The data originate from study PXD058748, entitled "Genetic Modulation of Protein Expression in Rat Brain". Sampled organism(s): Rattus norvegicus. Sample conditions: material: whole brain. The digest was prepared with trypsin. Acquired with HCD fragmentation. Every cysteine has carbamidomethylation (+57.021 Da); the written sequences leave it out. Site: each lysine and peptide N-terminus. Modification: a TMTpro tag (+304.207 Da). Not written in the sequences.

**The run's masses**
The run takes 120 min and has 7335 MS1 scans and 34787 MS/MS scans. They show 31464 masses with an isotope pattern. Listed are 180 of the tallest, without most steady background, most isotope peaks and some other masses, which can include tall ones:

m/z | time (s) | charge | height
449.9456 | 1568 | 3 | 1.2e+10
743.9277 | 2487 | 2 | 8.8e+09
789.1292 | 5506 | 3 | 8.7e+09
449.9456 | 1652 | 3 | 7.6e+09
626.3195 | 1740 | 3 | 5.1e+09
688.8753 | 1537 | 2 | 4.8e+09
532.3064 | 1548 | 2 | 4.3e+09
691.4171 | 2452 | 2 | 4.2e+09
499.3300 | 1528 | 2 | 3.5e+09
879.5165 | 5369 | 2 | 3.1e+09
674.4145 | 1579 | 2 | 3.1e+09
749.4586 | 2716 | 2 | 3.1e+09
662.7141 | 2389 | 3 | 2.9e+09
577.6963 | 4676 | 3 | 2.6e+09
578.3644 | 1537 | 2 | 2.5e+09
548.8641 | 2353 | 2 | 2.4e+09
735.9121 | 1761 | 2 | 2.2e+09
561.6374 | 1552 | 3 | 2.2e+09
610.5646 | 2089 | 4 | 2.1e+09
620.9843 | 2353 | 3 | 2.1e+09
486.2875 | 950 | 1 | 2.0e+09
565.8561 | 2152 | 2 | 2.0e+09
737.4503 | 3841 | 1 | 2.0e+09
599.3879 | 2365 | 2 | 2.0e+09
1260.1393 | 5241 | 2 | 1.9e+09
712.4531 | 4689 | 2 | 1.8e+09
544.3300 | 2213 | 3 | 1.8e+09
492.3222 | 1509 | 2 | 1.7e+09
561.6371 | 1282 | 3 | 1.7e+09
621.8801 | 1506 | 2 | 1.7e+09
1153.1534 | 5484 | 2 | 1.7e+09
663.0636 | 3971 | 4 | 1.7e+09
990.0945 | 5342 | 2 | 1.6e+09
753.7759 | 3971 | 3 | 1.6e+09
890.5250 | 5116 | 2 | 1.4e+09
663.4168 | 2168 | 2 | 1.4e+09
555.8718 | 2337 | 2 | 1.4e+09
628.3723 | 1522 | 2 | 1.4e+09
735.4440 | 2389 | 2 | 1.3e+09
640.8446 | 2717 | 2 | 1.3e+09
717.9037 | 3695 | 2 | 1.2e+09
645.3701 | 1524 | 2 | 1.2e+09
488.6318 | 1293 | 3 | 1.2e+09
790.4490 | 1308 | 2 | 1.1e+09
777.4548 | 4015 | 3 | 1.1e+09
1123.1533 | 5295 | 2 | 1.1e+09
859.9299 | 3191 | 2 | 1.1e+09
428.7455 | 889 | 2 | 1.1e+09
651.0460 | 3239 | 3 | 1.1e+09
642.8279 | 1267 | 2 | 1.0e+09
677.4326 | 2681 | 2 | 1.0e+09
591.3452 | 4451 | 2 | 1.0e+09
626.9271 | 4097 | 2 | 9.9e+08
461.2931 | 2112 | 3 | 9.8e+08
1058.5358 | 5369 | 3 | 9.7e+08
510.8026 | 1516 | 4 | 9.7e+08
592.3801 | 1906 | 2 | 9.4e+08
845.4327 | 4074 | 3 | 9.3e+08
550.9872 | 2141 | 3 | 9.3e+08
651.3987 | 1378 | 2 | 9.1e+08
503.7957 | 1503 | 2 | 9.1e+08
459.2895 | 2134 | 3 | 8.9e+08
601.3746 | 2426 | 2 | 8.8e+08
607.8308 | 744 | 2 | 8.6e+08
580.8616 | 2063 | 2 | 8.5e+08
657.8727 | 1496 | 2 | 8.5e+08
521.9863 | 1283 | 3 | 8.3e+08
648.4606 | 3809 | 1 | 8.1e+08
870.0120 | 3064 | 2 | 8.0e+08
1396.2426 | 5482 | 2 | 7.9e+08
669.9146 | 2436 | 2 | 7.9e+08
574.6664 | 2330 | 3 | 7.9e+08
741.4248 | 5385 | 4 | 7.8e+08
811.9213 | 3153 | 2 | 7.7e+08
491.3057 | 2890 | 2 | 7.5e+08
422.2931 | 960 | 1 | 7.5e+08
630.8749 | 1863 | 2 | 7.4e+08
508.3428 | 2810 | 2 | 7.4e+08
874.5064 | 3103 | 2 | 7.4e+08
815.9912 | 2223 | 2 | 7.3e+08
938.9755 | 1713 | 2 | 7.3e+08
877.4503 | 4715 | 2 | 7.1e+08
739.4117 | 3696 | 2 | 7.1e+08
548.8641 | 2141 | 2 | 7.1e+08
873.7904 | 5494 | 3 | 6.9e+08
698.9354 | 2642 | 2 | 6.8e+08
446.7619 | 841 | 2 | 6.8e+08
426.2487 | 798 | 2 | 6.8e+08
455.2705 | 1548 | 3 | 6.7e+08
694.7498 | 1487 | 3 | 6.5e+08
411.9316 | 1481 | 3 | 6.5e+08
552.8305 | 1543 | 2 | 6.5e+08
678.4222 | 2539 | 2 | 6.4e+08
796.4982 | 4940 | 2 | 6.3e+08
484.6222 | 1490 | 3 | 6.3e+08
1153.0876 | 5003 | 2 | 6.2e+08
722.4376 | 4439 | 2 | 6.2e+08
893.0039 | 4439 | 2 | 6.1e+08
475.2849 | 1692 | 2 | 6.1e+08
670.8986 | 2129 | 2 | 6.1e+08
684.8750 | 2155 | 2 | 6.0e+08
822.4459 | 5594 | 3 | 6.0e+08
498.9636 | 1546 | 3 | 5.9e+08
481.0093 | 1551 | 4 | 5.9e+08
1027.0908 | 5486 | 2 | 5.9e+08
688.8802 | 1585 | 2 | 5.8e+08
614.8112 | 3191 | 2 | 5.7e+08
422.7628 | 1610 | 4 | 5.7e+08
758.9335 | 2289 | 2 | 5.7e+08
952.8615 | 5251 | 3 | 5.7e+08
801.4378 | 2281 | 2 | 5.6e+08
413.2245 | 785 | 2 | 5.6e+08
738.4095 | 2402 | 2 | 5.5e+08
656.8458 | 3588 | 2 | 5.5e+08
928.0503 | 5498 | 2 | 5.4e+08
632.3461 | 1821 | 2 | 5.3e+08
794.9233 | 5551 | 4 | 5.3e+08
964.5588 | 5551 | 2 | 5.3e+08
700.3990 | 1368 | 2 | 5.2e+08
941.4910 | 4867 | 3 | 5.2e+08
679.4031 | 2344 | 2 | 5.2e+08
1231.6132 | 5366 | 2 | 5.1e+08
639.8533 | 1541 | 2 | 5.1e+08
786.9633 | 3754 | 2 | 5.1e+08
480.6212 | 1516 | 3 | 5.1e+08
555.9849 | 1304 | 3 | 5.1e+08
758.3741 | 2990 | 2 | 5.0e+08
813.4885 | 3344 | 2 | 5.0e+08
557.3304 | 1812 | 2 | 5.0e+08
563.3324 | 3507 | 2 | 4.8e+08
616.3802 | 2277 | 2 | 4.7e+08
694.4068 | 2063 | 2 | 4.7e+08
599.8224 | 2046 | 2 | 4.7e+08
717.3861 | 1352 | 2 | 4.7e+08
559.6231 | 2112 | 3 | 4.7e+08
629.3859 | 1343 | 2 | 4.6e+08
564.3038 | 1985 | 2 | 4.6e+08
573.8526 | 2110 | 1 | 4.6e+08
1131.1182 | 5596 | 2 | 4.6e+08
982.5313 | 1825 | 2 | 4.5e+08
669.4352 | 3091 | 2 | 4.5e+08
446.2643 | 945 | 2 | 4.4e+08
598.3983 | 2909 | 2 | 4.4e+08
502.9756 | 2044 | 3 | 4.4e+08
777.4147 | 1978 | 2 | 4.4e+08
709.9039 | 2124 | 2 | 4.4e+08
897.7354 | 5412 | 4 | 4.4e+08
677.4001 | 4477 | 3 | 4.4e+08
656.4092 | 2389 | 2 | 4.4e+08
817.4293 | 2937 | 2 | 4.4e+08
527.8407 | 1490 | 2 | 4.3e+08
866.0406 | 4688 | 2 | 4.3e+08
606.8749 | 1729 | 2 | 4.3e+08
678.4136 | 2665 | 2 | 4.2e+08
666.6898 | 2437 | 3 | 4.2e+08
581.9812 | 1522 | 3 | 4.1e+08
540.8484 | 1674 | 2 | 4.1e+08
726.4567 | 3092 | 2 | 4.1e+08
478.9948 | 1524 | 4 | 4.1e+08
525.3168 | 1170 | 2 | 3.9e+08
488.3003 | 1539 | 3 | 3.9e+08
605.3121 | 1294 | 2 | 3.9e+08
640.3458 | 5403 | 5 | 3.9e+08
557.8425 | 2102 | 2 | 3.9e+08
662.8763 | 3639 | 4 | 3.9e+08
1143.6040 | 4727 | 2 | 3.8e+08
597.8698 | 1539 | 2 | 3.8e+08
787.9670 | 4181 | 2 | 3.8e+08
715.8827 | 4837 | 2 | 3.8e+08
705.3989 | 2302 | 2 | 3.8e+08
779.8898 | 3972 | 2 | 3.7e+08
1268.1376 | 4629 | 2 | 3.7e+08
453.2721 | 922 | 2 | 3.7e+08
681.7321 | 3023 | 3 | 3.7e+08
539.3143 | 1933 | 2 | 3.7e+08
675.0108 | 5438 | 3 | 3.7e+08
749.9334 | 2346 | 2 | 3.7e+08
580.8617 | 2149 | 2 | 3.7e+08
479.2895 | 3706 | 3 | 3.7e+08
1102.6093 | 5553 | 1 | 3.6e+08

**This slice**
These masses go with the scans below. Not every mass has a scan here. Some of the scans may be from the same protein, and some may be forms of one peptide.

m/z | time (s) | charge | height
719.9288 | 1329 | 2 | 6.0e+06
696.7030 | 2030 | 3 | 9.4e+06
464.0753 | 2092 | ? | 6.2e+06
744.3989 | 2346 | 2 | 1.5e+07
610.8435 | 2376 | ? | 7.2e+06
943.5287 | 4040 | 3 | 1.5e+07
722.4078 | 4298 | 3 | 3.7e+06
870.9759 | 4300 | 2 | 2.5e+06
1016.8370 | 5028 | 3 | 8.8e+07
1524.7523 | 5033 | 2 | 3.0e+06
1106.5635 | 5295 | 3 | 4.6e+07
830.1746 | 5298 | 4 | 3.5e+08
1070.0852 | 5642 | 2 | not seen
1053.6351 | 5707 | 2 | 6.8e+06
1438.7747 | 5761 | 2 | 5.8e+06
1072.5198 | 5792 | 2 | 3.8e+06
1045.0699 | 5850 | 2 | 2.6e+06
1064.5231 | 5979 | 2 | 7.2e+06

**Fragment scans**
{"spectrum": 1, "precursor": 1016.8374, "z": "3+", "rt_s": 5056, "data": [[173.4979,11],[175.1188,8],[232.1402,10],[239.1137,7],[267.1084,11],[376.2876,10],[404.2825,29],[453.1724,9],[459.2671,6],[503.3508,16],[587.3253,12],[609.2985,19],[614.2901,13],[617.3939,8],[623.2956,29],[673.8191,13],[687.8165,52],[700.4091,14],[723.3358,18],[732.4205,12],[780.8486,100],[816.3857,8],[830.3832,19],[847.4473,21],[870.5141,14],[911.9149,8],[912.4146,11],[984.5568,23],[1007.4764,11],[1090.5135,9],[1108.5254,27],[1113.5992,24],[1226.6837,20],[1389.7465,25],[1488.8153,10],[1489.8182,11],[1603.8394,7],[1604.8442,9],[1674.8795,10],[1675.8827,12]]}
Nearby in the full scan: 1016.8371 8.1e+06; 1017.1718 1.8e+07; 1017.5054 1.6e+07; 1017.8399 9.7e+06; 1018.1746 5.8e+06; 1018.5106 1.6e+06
Peptide call: VVNDDCTHEADVYIENGIIQQVGR
Probability correct: 0.99
From: Dihydropyrimidinase-related protein 5 (Dpysl5, Q9JHU0)
Matched peaks: 780.8486 -> b11²⁺, 687.8165 -> b9²⁺, 404.2825 -> b1, 623.2956 -> b8²⁺, 1108.5254 -> b7, 1389.7465 -> y12, 1113.5992 -> y10, 984.5568 -> y9, 847.4473 -> b5, 1226.6837 -> y11, 830.3832 -> b12²⁺, 723.3358 -> b10²⁺, 503.3508 -> b2, 870.5141 -> y8, 700.4091 -> y6, 614.2901 -> b8-H2O²⁺, 732.4205 -> b4, 587.3253 -> y5, 1675.8827 -> y15 isotope, 1007.4764 -> b6, 912.4146 -> b13²⁺ isotope, 267.1084 -> internal HE, 1489.8182 -> y13 isotope, 376.2876 -> a1, 1488.8153 -> y13, 1674.8795 -> y15, 232.1402 -> y2, 1090.5135 -> b7-H2O, 1604.8442 -> y14 isotope, 453.1724 -> internal HEAD, 617.3939 -> b3, 911.9149 -> b13²⁺, 175.1188 -> y1, 1603.8394 -> y14, 239.1137 -> internal TH, 459.2671 -> y4

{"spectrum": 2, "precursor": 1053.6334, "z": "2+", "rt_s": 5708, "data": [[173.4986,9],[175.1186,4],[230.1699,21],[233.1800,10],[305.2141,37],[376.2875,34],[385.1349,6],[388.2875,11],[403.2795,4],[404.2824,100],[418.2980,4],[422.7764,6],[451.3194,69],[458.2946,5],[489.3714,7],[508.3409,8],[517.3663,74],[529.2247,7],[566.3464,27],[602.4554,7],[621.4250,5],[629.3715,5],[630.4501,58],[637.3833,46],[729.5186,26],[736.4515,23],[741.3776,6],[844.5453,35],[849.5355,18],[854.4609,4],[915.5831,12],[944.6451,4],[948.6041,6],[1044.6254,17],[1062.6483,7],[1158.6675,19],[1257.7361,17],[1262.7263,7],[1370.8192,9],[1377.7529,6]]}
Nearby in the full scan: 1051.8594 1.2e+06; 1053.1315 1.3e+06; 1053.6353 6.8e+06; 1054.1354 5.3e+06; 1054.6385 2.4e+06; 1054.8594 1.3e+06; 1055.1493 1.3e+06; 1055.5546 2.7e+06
Peptide call: VIIVDAENVLVADK
Probability correct: 0.99
From: Ab2-095 (Dipk2a, Q7TP59)
Matched peaks: 404.2824 -> b1, 517.3663 -> b2, 451.3194 -> y1, 630.4501 -> b3, 637.3833 -> y3, 305.2141 -> intact tag, 844.5453 -> b5, 376.2875 -> a1, 566.3464 -> y2, 729.5186 -> b4, 736.4515 -> y4, 1158.6675 -> b8, 849.5355 -> y5, 1257.7361 -> b9, 1044.6254 -> b7, 915.5831 -> b6, 1370.8192 -> b10, 489.3714 -> a2, 602.4554 -> a3, 1062.6483 -> y7, 1262.7263 -> y9, 948.6041 -> y6, 1377.7529 -> y10

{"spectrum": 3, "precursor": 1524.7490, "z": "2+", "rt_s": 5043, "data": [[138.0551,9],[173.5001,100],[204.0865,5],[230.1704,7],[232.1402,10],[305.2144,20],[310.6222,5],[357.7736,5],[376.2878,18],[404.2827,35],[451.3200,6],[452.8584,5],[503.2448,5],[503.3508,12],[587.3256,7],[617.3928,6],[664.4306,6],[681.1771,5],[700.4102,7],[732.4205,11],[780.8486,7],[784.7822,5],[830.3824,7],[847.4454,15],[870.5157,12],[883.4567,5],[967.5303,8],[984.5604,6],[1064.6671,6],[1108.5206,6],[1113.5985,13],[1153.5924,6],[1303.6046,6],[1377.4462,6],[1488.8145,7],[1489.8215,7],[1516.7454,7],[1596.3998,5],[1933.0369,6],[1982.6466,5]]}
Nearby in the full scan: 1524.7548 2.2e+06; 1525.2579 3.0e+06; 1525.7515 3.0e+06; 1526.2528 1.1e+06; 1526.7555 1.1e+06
Same neutral mass as scan 1, at another charge and at about the same time. Recurring here: that scan's b12²⁺, y2, y5, y6, y8, y9, y10 and y13.
Peptide call: VVNDDCTHEADVYIENGIIQQVGR
Probability correct: 0.99
From: Dihydropyrimidinase-related protein 5 (Dpysl5, Q9JHU0)
Matched peaks: 404.2827 -> b1, 305.2144 -> intact tag, 376.2878 -> a1, 847.4454 -> b5, 1113.5985 -> y10, 503.3508 -> b2, 870.5157 -> y8, 732.4205 -> b4, 232.1402 -> y2, 967.5303 -> y9-NH3, 1489.8215 -> y13 isotope, 587.3256 -> y5, 830.3824 -> b12²⁺, 1488.8145 -> y13, 700.4102 -> y6, 1108.5206 -> b7, 617.3928 -> b3, 984.5604 -> y9

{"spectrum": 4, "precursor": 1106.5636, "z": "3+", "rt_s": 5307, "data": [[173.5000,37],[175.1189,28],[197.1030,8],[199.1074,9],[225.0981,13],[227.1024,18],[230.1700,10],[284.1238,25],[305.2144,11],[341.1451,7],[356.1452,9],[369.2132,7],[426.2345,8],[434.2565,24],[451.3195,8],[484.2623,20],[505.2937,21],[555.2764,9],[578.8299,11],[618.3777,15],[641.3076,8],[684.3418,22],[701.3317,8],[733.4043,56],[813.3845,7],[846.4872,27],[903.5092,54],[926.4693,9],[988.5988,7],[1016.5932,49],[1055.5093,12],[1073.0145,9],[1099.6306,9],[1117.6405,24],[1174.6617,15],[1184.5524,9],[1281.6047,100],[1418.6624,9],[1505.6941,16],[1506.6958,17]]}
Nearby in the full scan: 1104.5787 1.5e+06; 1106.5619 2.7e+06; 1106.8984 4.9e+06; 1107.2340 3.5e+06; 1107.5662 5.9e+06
Peptide call: EALDLGITGPEGIEISHPEELEAEATHR
Probability correct: 0.99
From: Dihydropyrimidinase-related protein 5 (Dpysl5, Q9JHU0)
Matched peaks: 1281.6047 -> y11, 733.4043 -> b4, 903.5092 -> b6, 1016.5932 -> b7, 175.1189 -> y1, 846.4872 -> b5, 284.1238 -> internal GPE, 1117.6405 -> b8, 434.2565 -> b1, 684.3418 -> y6, 505.2937 -> b2, 484.2623 -> y4, 227.1024 -> internal PE, 1506.6958 -> y13 isotope, 1505.6941 -> y13, 1174.6617 -> b9, 618.3777 -> b3, 225.0981 -> internal SH, 1055.5093 -> y9, 305.2144 -> intact tag, 1418.6624 -> y12, 356.1452 -> internal PEE, 926.4693 -> y8, 199.1074 -> internal PE-CO, 1099.6306 -> b8-H2O, 1184.5524 -> y10, 197.1030 -> internal SH-CO, 641.3076 -> y11²⁺, 341.1451 -> internal GPEG, 813.3845 -> y7, 988.5988 -> a7, 369.2132 -> internal ITGP

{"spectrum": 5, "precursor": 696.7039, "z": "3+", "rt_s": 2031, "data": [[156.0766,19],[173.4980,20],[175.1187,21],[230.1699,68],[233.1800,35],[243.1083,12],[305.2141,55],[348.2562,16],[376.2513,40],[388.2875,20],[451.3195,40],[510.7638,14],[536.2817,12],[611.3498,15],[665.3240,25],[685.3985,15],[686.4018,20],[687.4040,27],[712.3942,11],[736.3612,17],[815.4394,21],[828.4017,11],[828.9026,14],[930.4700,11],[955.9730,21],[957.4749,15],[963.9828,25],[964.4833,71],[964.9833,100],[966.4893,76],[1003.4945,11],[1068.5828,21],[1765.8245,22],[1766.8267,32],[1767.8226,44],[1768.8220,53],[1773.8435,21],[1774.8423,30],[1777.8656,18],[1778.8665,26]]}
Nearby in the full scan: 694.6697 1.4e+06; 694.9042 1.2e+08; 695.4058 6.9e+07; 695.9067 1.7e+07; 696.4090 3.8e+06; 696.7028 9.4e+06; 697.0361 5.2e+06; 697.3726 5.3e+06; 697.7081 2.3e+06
Peptide call: ACEAQRPGVGFCK
Probability correct: 0.99
From: Sodium- and chloride-dependent glycine transporter 2 (Slc6a5, P58295)
Matched peaks: 305.2141 -> intact tag, 451.3195 -> y1, 376.2513 -> b1, 665.3240 -> b3, 815.4394 -> y4, 1068.5828 -> y7, 736.3612 -> b4, 348.2562 -> a1, 611.3498 -> y2, 510.7638 -> b6²⁺, 536.2817 -> b2, 712.3942 -> y10²⁺, 1003.4945 -> b6-NH3

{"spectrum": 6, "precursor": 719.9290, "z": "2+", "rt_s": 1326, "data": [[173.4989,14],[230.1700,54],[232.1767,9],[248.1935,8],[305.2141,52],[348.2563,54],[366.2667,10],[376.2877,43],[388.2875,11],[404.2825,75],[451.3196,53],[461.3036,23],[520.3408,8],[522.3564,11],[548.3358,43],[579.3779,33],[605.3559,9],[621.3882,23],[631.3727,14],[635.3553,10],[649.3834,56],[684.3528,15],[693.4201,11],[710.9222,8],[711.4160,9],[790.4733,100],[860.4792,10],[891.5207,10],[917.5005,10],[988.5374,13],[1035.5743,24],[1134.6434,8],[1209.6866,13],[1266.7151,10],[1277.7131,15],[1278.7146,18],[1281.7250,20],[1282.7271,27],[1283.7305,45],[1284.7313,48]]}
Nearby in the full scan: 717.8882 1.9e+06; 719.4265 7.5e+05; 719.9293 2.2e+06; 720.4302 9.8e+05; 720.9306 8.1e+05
Peptide call: VGSTPNGAK
Probability correct: 0.99
From: Signal transducing adapter molecule 2 (Stam2, Q5XHY7)
Matched peaks: 790.4733 -> y5, 404.2825 -> b1, 649.3834 -> b4, 451.3196 -> y1, 305.2141 -> intact tag, 376.2877 -> a1, 548.3358 -> b3, 579.3779 -> y3, 1035.5743 -> y8, 461.3036 -> b2, 621.3882 -> a4, 631.3727 -> b4-H2O, 988.5374 -> b8, 522.3564 -> y2, 693.4201 -> y4, 891.5207 -> y6, 860.4792 -> b6, 917.5005 -> b7, 711.4160 -> precursor-NH3²⁺, 520.3408 -> a3, 710.9222 -> precursor-H2O²⁺

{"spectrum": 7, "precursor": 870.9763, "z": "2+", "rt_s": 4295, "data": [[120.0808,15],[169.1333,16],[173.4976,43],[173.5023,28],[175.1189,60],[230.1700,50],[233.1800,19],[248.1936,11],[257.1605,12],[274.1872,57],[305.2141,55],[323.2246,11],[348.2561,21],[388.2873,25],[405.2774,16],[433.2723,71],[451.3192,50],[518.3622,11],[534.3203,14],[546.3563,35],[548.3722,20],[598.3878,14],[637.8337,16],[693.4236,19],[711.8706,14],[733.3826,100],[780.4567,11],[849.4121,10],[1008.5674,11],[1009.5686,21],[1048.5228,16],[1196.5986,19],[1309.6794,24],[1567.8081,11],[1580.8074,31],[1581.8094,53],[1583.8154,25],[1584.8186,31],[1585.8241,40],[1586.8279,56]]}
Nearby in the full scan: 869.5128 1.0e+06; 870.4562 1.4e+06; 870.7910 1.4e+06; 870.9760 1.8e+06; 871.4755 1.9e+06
Peptide call: QLFSIDATTGEVR
Probability correct: 0.99
From: Cadherin-related neuronal receptor c2 (Pcdhac2, Q767H7)
Matched peaks: 733.3826 -> y7, 433.2723 -> b1, 175.1189 -> y1, 274.1872 -> y2, 305.2141 -> intact tag, 546.3563 -> b2, 693.4236 -> b3, 405.2774 -> a1, 1048.5228 -> y10, 120.0808 -> immonium F, 257.1605 -> y2-NH3, 780.4567 -> b4, 1008.5674 -> b6, 518.3622 -> a2

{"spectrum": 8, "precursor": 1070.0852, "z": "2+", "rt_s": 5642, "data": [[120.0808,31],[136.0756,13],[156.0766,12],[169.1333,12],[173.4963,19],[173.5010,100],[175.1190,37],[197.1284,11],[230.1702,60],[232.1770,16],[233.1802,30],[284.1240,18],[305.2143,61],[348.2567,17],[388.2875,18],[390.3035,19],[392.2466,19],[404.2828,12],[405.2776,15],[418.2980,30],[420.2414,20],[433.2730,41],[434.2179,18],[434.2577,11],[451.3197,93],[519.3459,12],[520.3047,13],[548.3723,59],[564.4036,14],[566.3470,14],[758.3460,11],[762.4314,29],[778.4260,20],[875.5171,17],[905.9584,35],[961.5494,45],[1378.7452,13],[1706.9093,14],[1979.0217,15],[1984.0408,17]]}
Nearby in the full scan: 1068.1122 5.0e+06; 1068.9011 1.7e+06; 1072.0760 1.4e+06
Peptide call: QSLELTSDLSILQMTR
Probability correct: 0.90
From: Sarcolemmal membrane-associated protein (Slmap, P0C219)
Matched peaks: 305.2143 -> intact tag, 961.5494 -> y8, 433.2730 -> b1, 175.1190 -> y1, 762.4314 -> b4, 875.5171 -> b5, 405.2776 -> a1, 1706.9093 -> y15, 520.3047 -> b2, 1378.7452 -> b10

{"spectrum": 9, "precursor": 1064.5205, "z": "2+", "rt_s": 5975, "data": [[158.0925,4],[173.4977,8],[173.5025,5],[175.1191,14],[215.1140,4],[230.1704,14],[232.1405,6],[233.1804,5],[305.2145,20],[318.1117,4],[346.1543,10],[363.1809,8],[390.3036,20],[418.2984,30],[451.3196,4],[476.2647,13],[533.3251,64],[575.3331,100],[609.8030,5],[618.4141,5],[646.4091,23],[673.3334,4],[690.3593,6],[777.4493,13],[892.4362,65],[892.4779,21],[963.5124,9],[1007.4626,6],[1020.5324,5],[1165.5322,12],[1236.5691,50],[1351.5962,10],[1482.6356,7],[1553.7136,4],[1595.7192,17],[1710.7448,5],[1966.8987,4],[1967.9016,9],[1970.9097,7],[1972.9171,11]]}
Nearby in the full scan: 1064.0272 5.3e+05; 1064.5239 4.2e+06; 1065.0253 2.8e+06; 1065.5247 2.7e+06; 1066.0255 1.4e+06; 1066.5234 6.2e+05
Peptide call: LDLMDAGTDAMDVLMGR
Probability correct: 0.99
From: Dynamin-1-like protein (Dnm1l, O35303)
Matched peaks: 575.3331 -> y5, 892.4362 -> y8, 533.3251 -> b2, 1236.5691 -> y12, 418.2984 -> b1, 646.4091 -> b3, 892.4779 -> b5, 305.2145 -> intact tag, 390.3036 -> a1, 1595.7192 -> y15, 175.1191 -> y1, 777.4493 -> b4, 476.2647 -> y4, 1165.5322 -> y11, 1351.5962 -> y13, 346.1543 -> y3-NH3, 963.5124 -> b6, 363.1809 -> y3, 1482.6356 -> y14, 690.3593 -> y6, 1007.4626 -> y9, 232.1405 -> y2, 1020.5324 -> b7, 618.4141 -> a3, 1710.7448 -> y16, 158.0925 -> y1-NH3, 215.1140 -> y2-NH3, 1553.7136 -> b12, 318.1117 -> internal MDA, 673.3334 -> y6-NH3

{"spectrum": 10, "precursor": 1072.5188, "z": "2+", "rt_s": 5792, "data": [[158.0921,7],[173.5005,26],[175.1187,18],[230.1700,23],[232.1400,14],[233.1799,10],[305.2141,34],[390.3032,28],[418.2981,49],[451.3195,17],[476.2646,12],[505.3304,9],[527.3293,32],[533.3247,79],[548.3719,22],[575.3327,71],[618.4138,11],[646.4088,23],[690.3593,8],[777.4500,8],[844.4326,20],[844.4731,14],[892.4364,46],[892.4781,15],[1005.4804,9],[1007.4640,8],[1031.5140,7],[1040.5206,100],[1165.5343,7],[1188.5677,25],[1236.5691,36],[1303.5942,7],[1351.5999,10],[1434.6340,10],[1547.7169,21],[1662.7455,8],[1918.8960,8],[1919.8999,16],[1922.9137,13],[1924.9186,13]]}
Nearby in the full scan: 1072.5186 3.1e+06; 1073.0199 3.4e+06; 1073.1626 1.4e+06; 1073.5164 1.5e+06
Relative to scan 9, this peptide measures about 16.00 Da heavier. The peaks in common include scan 9's y4, y5, y6, y8, y9, y11, y12 and y13.
Peptide call: LDLM[Oxidation]DAGTDAMDVLMGR
Probability correct: 0.99
From: Dynamin-1-like protein (Dnm1l, O35303)
Matched peaks: 1040.5206 -> precursor-CH4SO²⁺, 533.3247 -> b2, 575.3327 -> y5, 418.2981 -> b1, 892.4364 -> y8, 1236.5691 -> y12, 305.2141 -> intact tag, 390.3032 -> a1, 646.4088 -> b3, 1547.7169 -> y15-CH4SO, 175.1187 -> y1, 232.1400 -> y2, 844.4731 -> b5-CH4SO, 476.2646 -> y4, 618.4138 -> a3, 1434.6340 -> y14-CH4SO, 1351.5999 -> y13, 505.3304 -> a2, 1007.4640 -> y9, 690.3593 -> y6, 1662.7455 -> y16-CH4SO, 158.0921 -> y1-NH3, 1165.5343 -> y11

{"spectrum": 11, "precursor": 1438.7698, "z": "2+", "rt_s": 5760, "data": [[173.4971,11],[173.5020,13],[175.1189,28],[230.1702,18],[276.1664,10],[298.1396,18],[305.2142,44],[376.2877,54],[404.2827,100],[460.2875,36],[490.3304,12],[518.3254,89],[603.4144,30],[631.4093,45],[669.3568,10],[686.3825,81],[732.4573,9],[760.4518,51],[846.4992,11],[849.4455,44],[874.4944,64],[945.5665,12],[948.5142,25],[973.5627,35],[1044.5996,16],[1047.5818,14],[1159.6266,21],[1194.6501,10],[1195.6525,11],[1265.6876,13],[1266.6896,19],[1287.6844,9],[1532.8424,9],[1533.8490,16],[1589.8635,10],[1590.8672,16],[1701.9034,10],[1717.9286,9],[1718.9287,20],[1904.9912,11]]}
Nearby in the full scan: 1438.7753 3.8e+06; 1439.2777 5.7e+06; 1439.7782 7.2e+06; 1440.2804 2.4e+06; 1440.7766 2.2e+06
Peptide call: VNIENVADQGPGIAFVVYPEALTR
Probability correct: 0.99
From: Sodium- and chloride-dependent glycine transporter 2 (Slc6a5, P58295)
Matched peaks: 404.2827 -> b1, 518.3254 -> b2, 686.3825 -> y6, 874.4944 -> b5, 376.2877 -> a1, 760.4518 -> b4, 631.4093 -> b3, 305.2142 -> intact tag, 849.4455 -> y7, 460.2875 -> y4, 973.5627 -> b6, 603.4144 -> a3, 175.1189 -> y1, 948.5142 -> y8, 1159.6266 -> b8, 1266.6896 -> y11 isotope, 298.1396 -> internal PEA, 1590.8672 -> y15 isotope, 1533.8490 -> y14 isotope, 1044.5996 -> b7, 1047.5818 -> y9, 1265.6876 -> y11, 945.5665 -> a6, 490.3304 -> a2, 1195.6525 -> y10 isotope, 846.4992 -> a5, 1194.6501 -> y10, 669.3568 -> y6-NH3, 1589.8635 -> y15, 276.1664 -> y2, 1717.9286 -> y16, 1532.8424 -> y14, 1287.6844 -> b9, 732.4573 -> a4

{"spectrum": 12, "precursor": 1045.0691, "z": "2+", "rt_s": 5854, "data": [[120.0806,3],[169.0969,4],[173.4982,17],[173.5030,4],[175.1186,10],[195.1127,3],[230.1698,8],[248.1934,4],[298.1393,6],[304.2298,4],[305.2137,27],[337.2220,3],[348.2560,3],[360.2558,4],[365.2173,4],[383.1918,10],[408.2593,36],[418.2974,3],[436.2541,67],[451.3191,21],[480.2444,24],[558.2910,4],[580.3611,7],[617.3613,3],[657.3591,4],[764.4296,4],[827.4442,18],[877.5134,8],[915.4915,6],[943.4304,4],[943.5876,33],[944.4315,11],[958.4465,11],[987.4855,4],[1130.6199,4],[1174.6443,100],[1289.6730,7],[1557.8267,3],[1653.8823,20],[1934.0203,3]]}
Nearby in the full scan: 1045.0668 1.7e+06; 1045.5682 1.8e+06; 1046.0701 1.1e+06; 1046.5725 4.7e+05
Peptide call: MPPAVDPAELFVLTER
Probability correct: 0.90
From: Small ribosomal subunit protein mS26 (Mrps26, Q9EPJ3)
Matched peaks: 1174.6443 -> y10, 436.2541 -> b1, 408.2593 -> a1, 305.2137 -> intact tag, 480.2444 -> internal PPAVD, 1653.8823 -> y15, 827.4442 -> y15²⁺, 175.1186 -> y1, 383.1918 -> internal PAVD, 877.5134 -> y7, 1289.6730 -> y11, 298.1393 -> internal PAE, 915.4915 -> b6, 169.0969 -> internal PA, 365.2173 -> internal PPAV, 657.3591 -> internal PAELFV, 558.2910 -> internal PAELF, 764.4296 -> y6, 617.3613 -> y5, 195.1127 -> internal PP, 120.0806 -> immonium F

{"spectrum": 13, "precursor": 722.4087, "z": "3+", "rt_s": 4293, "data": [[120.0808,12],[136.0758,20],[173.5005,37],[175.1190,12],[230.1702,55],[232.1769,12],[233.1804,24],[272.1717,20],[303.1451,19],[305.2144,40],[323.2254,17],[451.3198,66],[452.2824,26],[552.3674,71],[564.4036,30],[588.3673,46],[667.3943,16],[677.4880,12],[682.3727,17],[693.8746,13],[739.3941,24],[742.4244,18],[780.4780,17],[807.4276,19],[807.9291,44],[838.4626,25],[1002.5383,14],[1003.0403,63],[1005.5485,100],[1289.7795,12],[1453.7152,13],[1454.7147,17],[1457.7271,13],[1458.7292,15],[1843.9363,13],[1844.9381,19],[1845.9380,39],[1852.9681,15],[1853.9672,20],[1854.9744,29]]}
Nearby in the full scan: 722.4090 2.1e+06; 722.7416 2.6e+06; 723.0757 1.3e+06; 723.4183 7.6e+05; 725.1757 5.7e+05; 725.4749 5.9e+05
Peptide call: FTEGVYRVELDTK
Probability correct: 0.99
From: Transthyretin (Ttr, P02767)
Matched peaks: 552.3674 -> y2, 451.3198 -> y1, 305.2144 -> intact tag, 452.2824 -> b1, 838.4626 -> b5, 739.3941 -> b4, 136.0758 -> immonium Y, 807.4276 -> b11²⁺, 742.4244 -> y10²⁺, 682.3727 -> b3, 780.4780 -> y4, 667.3943 -> y3, 120.0808 -> immonium F

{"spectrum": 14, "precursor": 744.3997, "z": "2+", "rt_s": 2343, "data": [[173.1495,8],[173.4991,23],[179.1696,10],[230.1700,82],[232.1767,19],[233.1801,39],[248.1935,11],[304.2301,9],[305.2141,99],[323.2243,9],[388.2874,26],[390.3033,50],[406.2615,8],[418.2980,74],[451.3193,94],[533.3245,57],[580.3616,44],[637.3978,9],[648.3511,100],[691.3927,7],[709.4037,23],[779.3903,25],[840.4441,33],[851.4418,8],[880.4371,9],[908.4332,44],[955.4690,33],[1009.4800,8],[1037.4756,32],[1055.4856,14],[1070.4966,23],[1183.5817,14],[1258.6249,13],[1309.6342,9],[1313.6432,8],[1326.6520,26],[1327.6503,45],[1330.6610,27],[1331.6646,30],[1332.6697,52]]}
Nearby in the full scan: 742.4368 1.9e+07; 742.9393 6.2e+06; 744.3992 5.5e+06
Peptide call: IDDMEEK
Probability correct: 0.80
Competing matches: LDDMEEK - 0.20
From: Sarcolemmal membrane-associated protein (Slmap, P0C219)
Matched peaks, assuming the first: 648.3511 -> b3, 305.2141 -> intact tag, 451.3193 -> y1, 418.2980 -> b1, 533.3245 -> b2, 390.3033 -> a1, 908.4332 -> b5, 580.3616 -> y2, 955.4690 -> y5, 840.4441 -> y4, 1037.4756 -> b6, 779.3903 -> b4, 1070.4966 -> y6, 709.4037 -> y3, 880.4371 -> a5, 1009.4800 -> a6, 691.3927 -> y3-H2O

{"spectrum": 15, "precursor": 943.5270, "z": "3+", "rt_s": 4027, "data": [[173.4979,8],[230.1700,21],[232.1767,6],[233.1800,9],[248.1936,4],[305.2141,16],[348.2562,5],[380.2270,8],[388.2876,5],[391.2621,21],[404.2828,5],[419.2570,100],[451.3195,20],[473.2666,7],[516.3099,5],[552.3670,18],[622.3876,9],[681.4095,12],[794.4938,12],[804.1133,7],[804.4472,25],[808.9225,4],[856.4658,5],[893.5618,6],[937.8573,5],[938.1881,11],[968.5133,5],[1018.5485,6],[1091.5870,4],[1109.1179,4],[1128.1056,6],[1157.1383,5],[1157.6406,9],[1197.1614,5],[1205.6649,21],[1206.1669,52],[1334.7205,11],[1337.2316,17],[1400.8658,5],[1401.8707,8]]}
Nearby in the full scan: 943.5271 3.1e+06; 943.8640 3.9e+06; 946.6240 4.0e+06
Peptide call: NPPNQSSNERPPSLLVIETK
Probability correct: 0.90
From: U2 snRNP-associated SURP motif-containing protein (U2surp, A0A8I5ZXP5)
Matched peaks: 419.2570 -> b1, 1206.1669 -> y19²⁺ isotope, 391.2621 -> a1, 1205.6649 -> y19²⁺, 451.3195 -> y1, 552.3670 -> y2, 305.2141 -> intact tag, 681.4095 -> y3, 794.4938 -> y4, 938.1881 -> precursor-NH3³⁺ isotope, 1157.6406 -> y18²⁺ isotope, 1401.8707 -> y10 isotope, 804.1133 -> y19³⁺, 893.5618 -> y5, 1157.1383 -> y18²⁺, 1400.8658 -> y10, 937.8573 -> precursor-NH3³⁺, 1197.1614 -> y19-NH3²⁺, 968.5133 -> b15²⁺, 516.3099 -> b2

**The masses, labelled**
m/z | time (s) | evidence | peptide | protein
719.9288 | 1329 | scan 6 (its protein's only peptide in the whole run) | VGSTPNGAK | Stam2 (rests on one peptide)
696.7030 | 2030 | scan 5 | ACEAQRPGVGFCK | Slc6a5
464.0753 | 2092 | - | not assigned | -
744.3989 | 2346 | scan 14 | IDDMEEK (I or L uncertain) | Slmap
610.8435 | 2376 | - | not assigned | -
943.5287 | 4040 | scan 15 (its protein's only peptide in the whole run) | NPPNQSSNERPPSLLVIETK | U2surp (rests on one peptide)
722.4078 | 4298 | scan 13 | FTEGVYRVELDTK | Ttr
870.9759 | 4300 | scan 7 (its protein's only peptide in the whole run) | QLFSIDATTGEVR | Pcdhac2 (rests on one peptide)
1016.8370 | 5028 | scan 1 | VVNDDCTHEADVYIENGIIQQVGR | Dpysl5
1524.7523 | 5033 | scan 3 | VVNDDCTHEADVYIENGIIQQVGR | Dpysl5
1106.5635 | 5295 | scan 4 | EALDLGITGPEGIEISHPEELEAEATHR | Dpysl5
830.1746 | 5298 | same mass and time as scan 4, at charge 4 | EALDLGITGPEGIEISHPEELEAEATHR | Dpysl5
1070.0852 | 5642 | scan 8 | QSLELTSDLSILQMTR | Slmap
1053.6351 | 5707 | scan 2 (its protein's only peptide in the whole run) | VIIVDAENVLVADK | Dipk2a (rests on one peptide)
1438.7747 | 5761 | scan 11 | VNIENVADQGPGIAFVVYPEALTR | Slc6a5
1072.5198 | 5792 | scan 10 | LDLM[Oxidation]DAGTDAMDVLMGR | Dnm1l
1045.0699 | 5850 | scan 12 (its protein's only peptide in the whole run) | MPPAVDPAELFVLTER | Mrps26 (rests on one peptide)
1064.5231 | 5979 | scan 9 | LDLMDAGTDAMDVLMGR | Dnm1l

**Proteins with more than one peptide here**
- Scans 1, 3 and 4: 2 peptides of Dihydropyrimidinase-related protein 5 (Dpysl5, Q9JHU0). These scans cover residues 17-40 and 204-231 of its 564 residues.
- Scans 5 and 11: 2 peptides of Sodium- and chloride-dependent glycine transporter 2 (Slc6a5, P58295). These scans cover residues 71-83 and 535-558 of its 799 residues.
- Scans 8 and 14: 2 peptides of Sarcolemmal membrane-associated protein (Slmap, P0C219). These scans cover residues 348-354 and 730-745 of its 858 residues.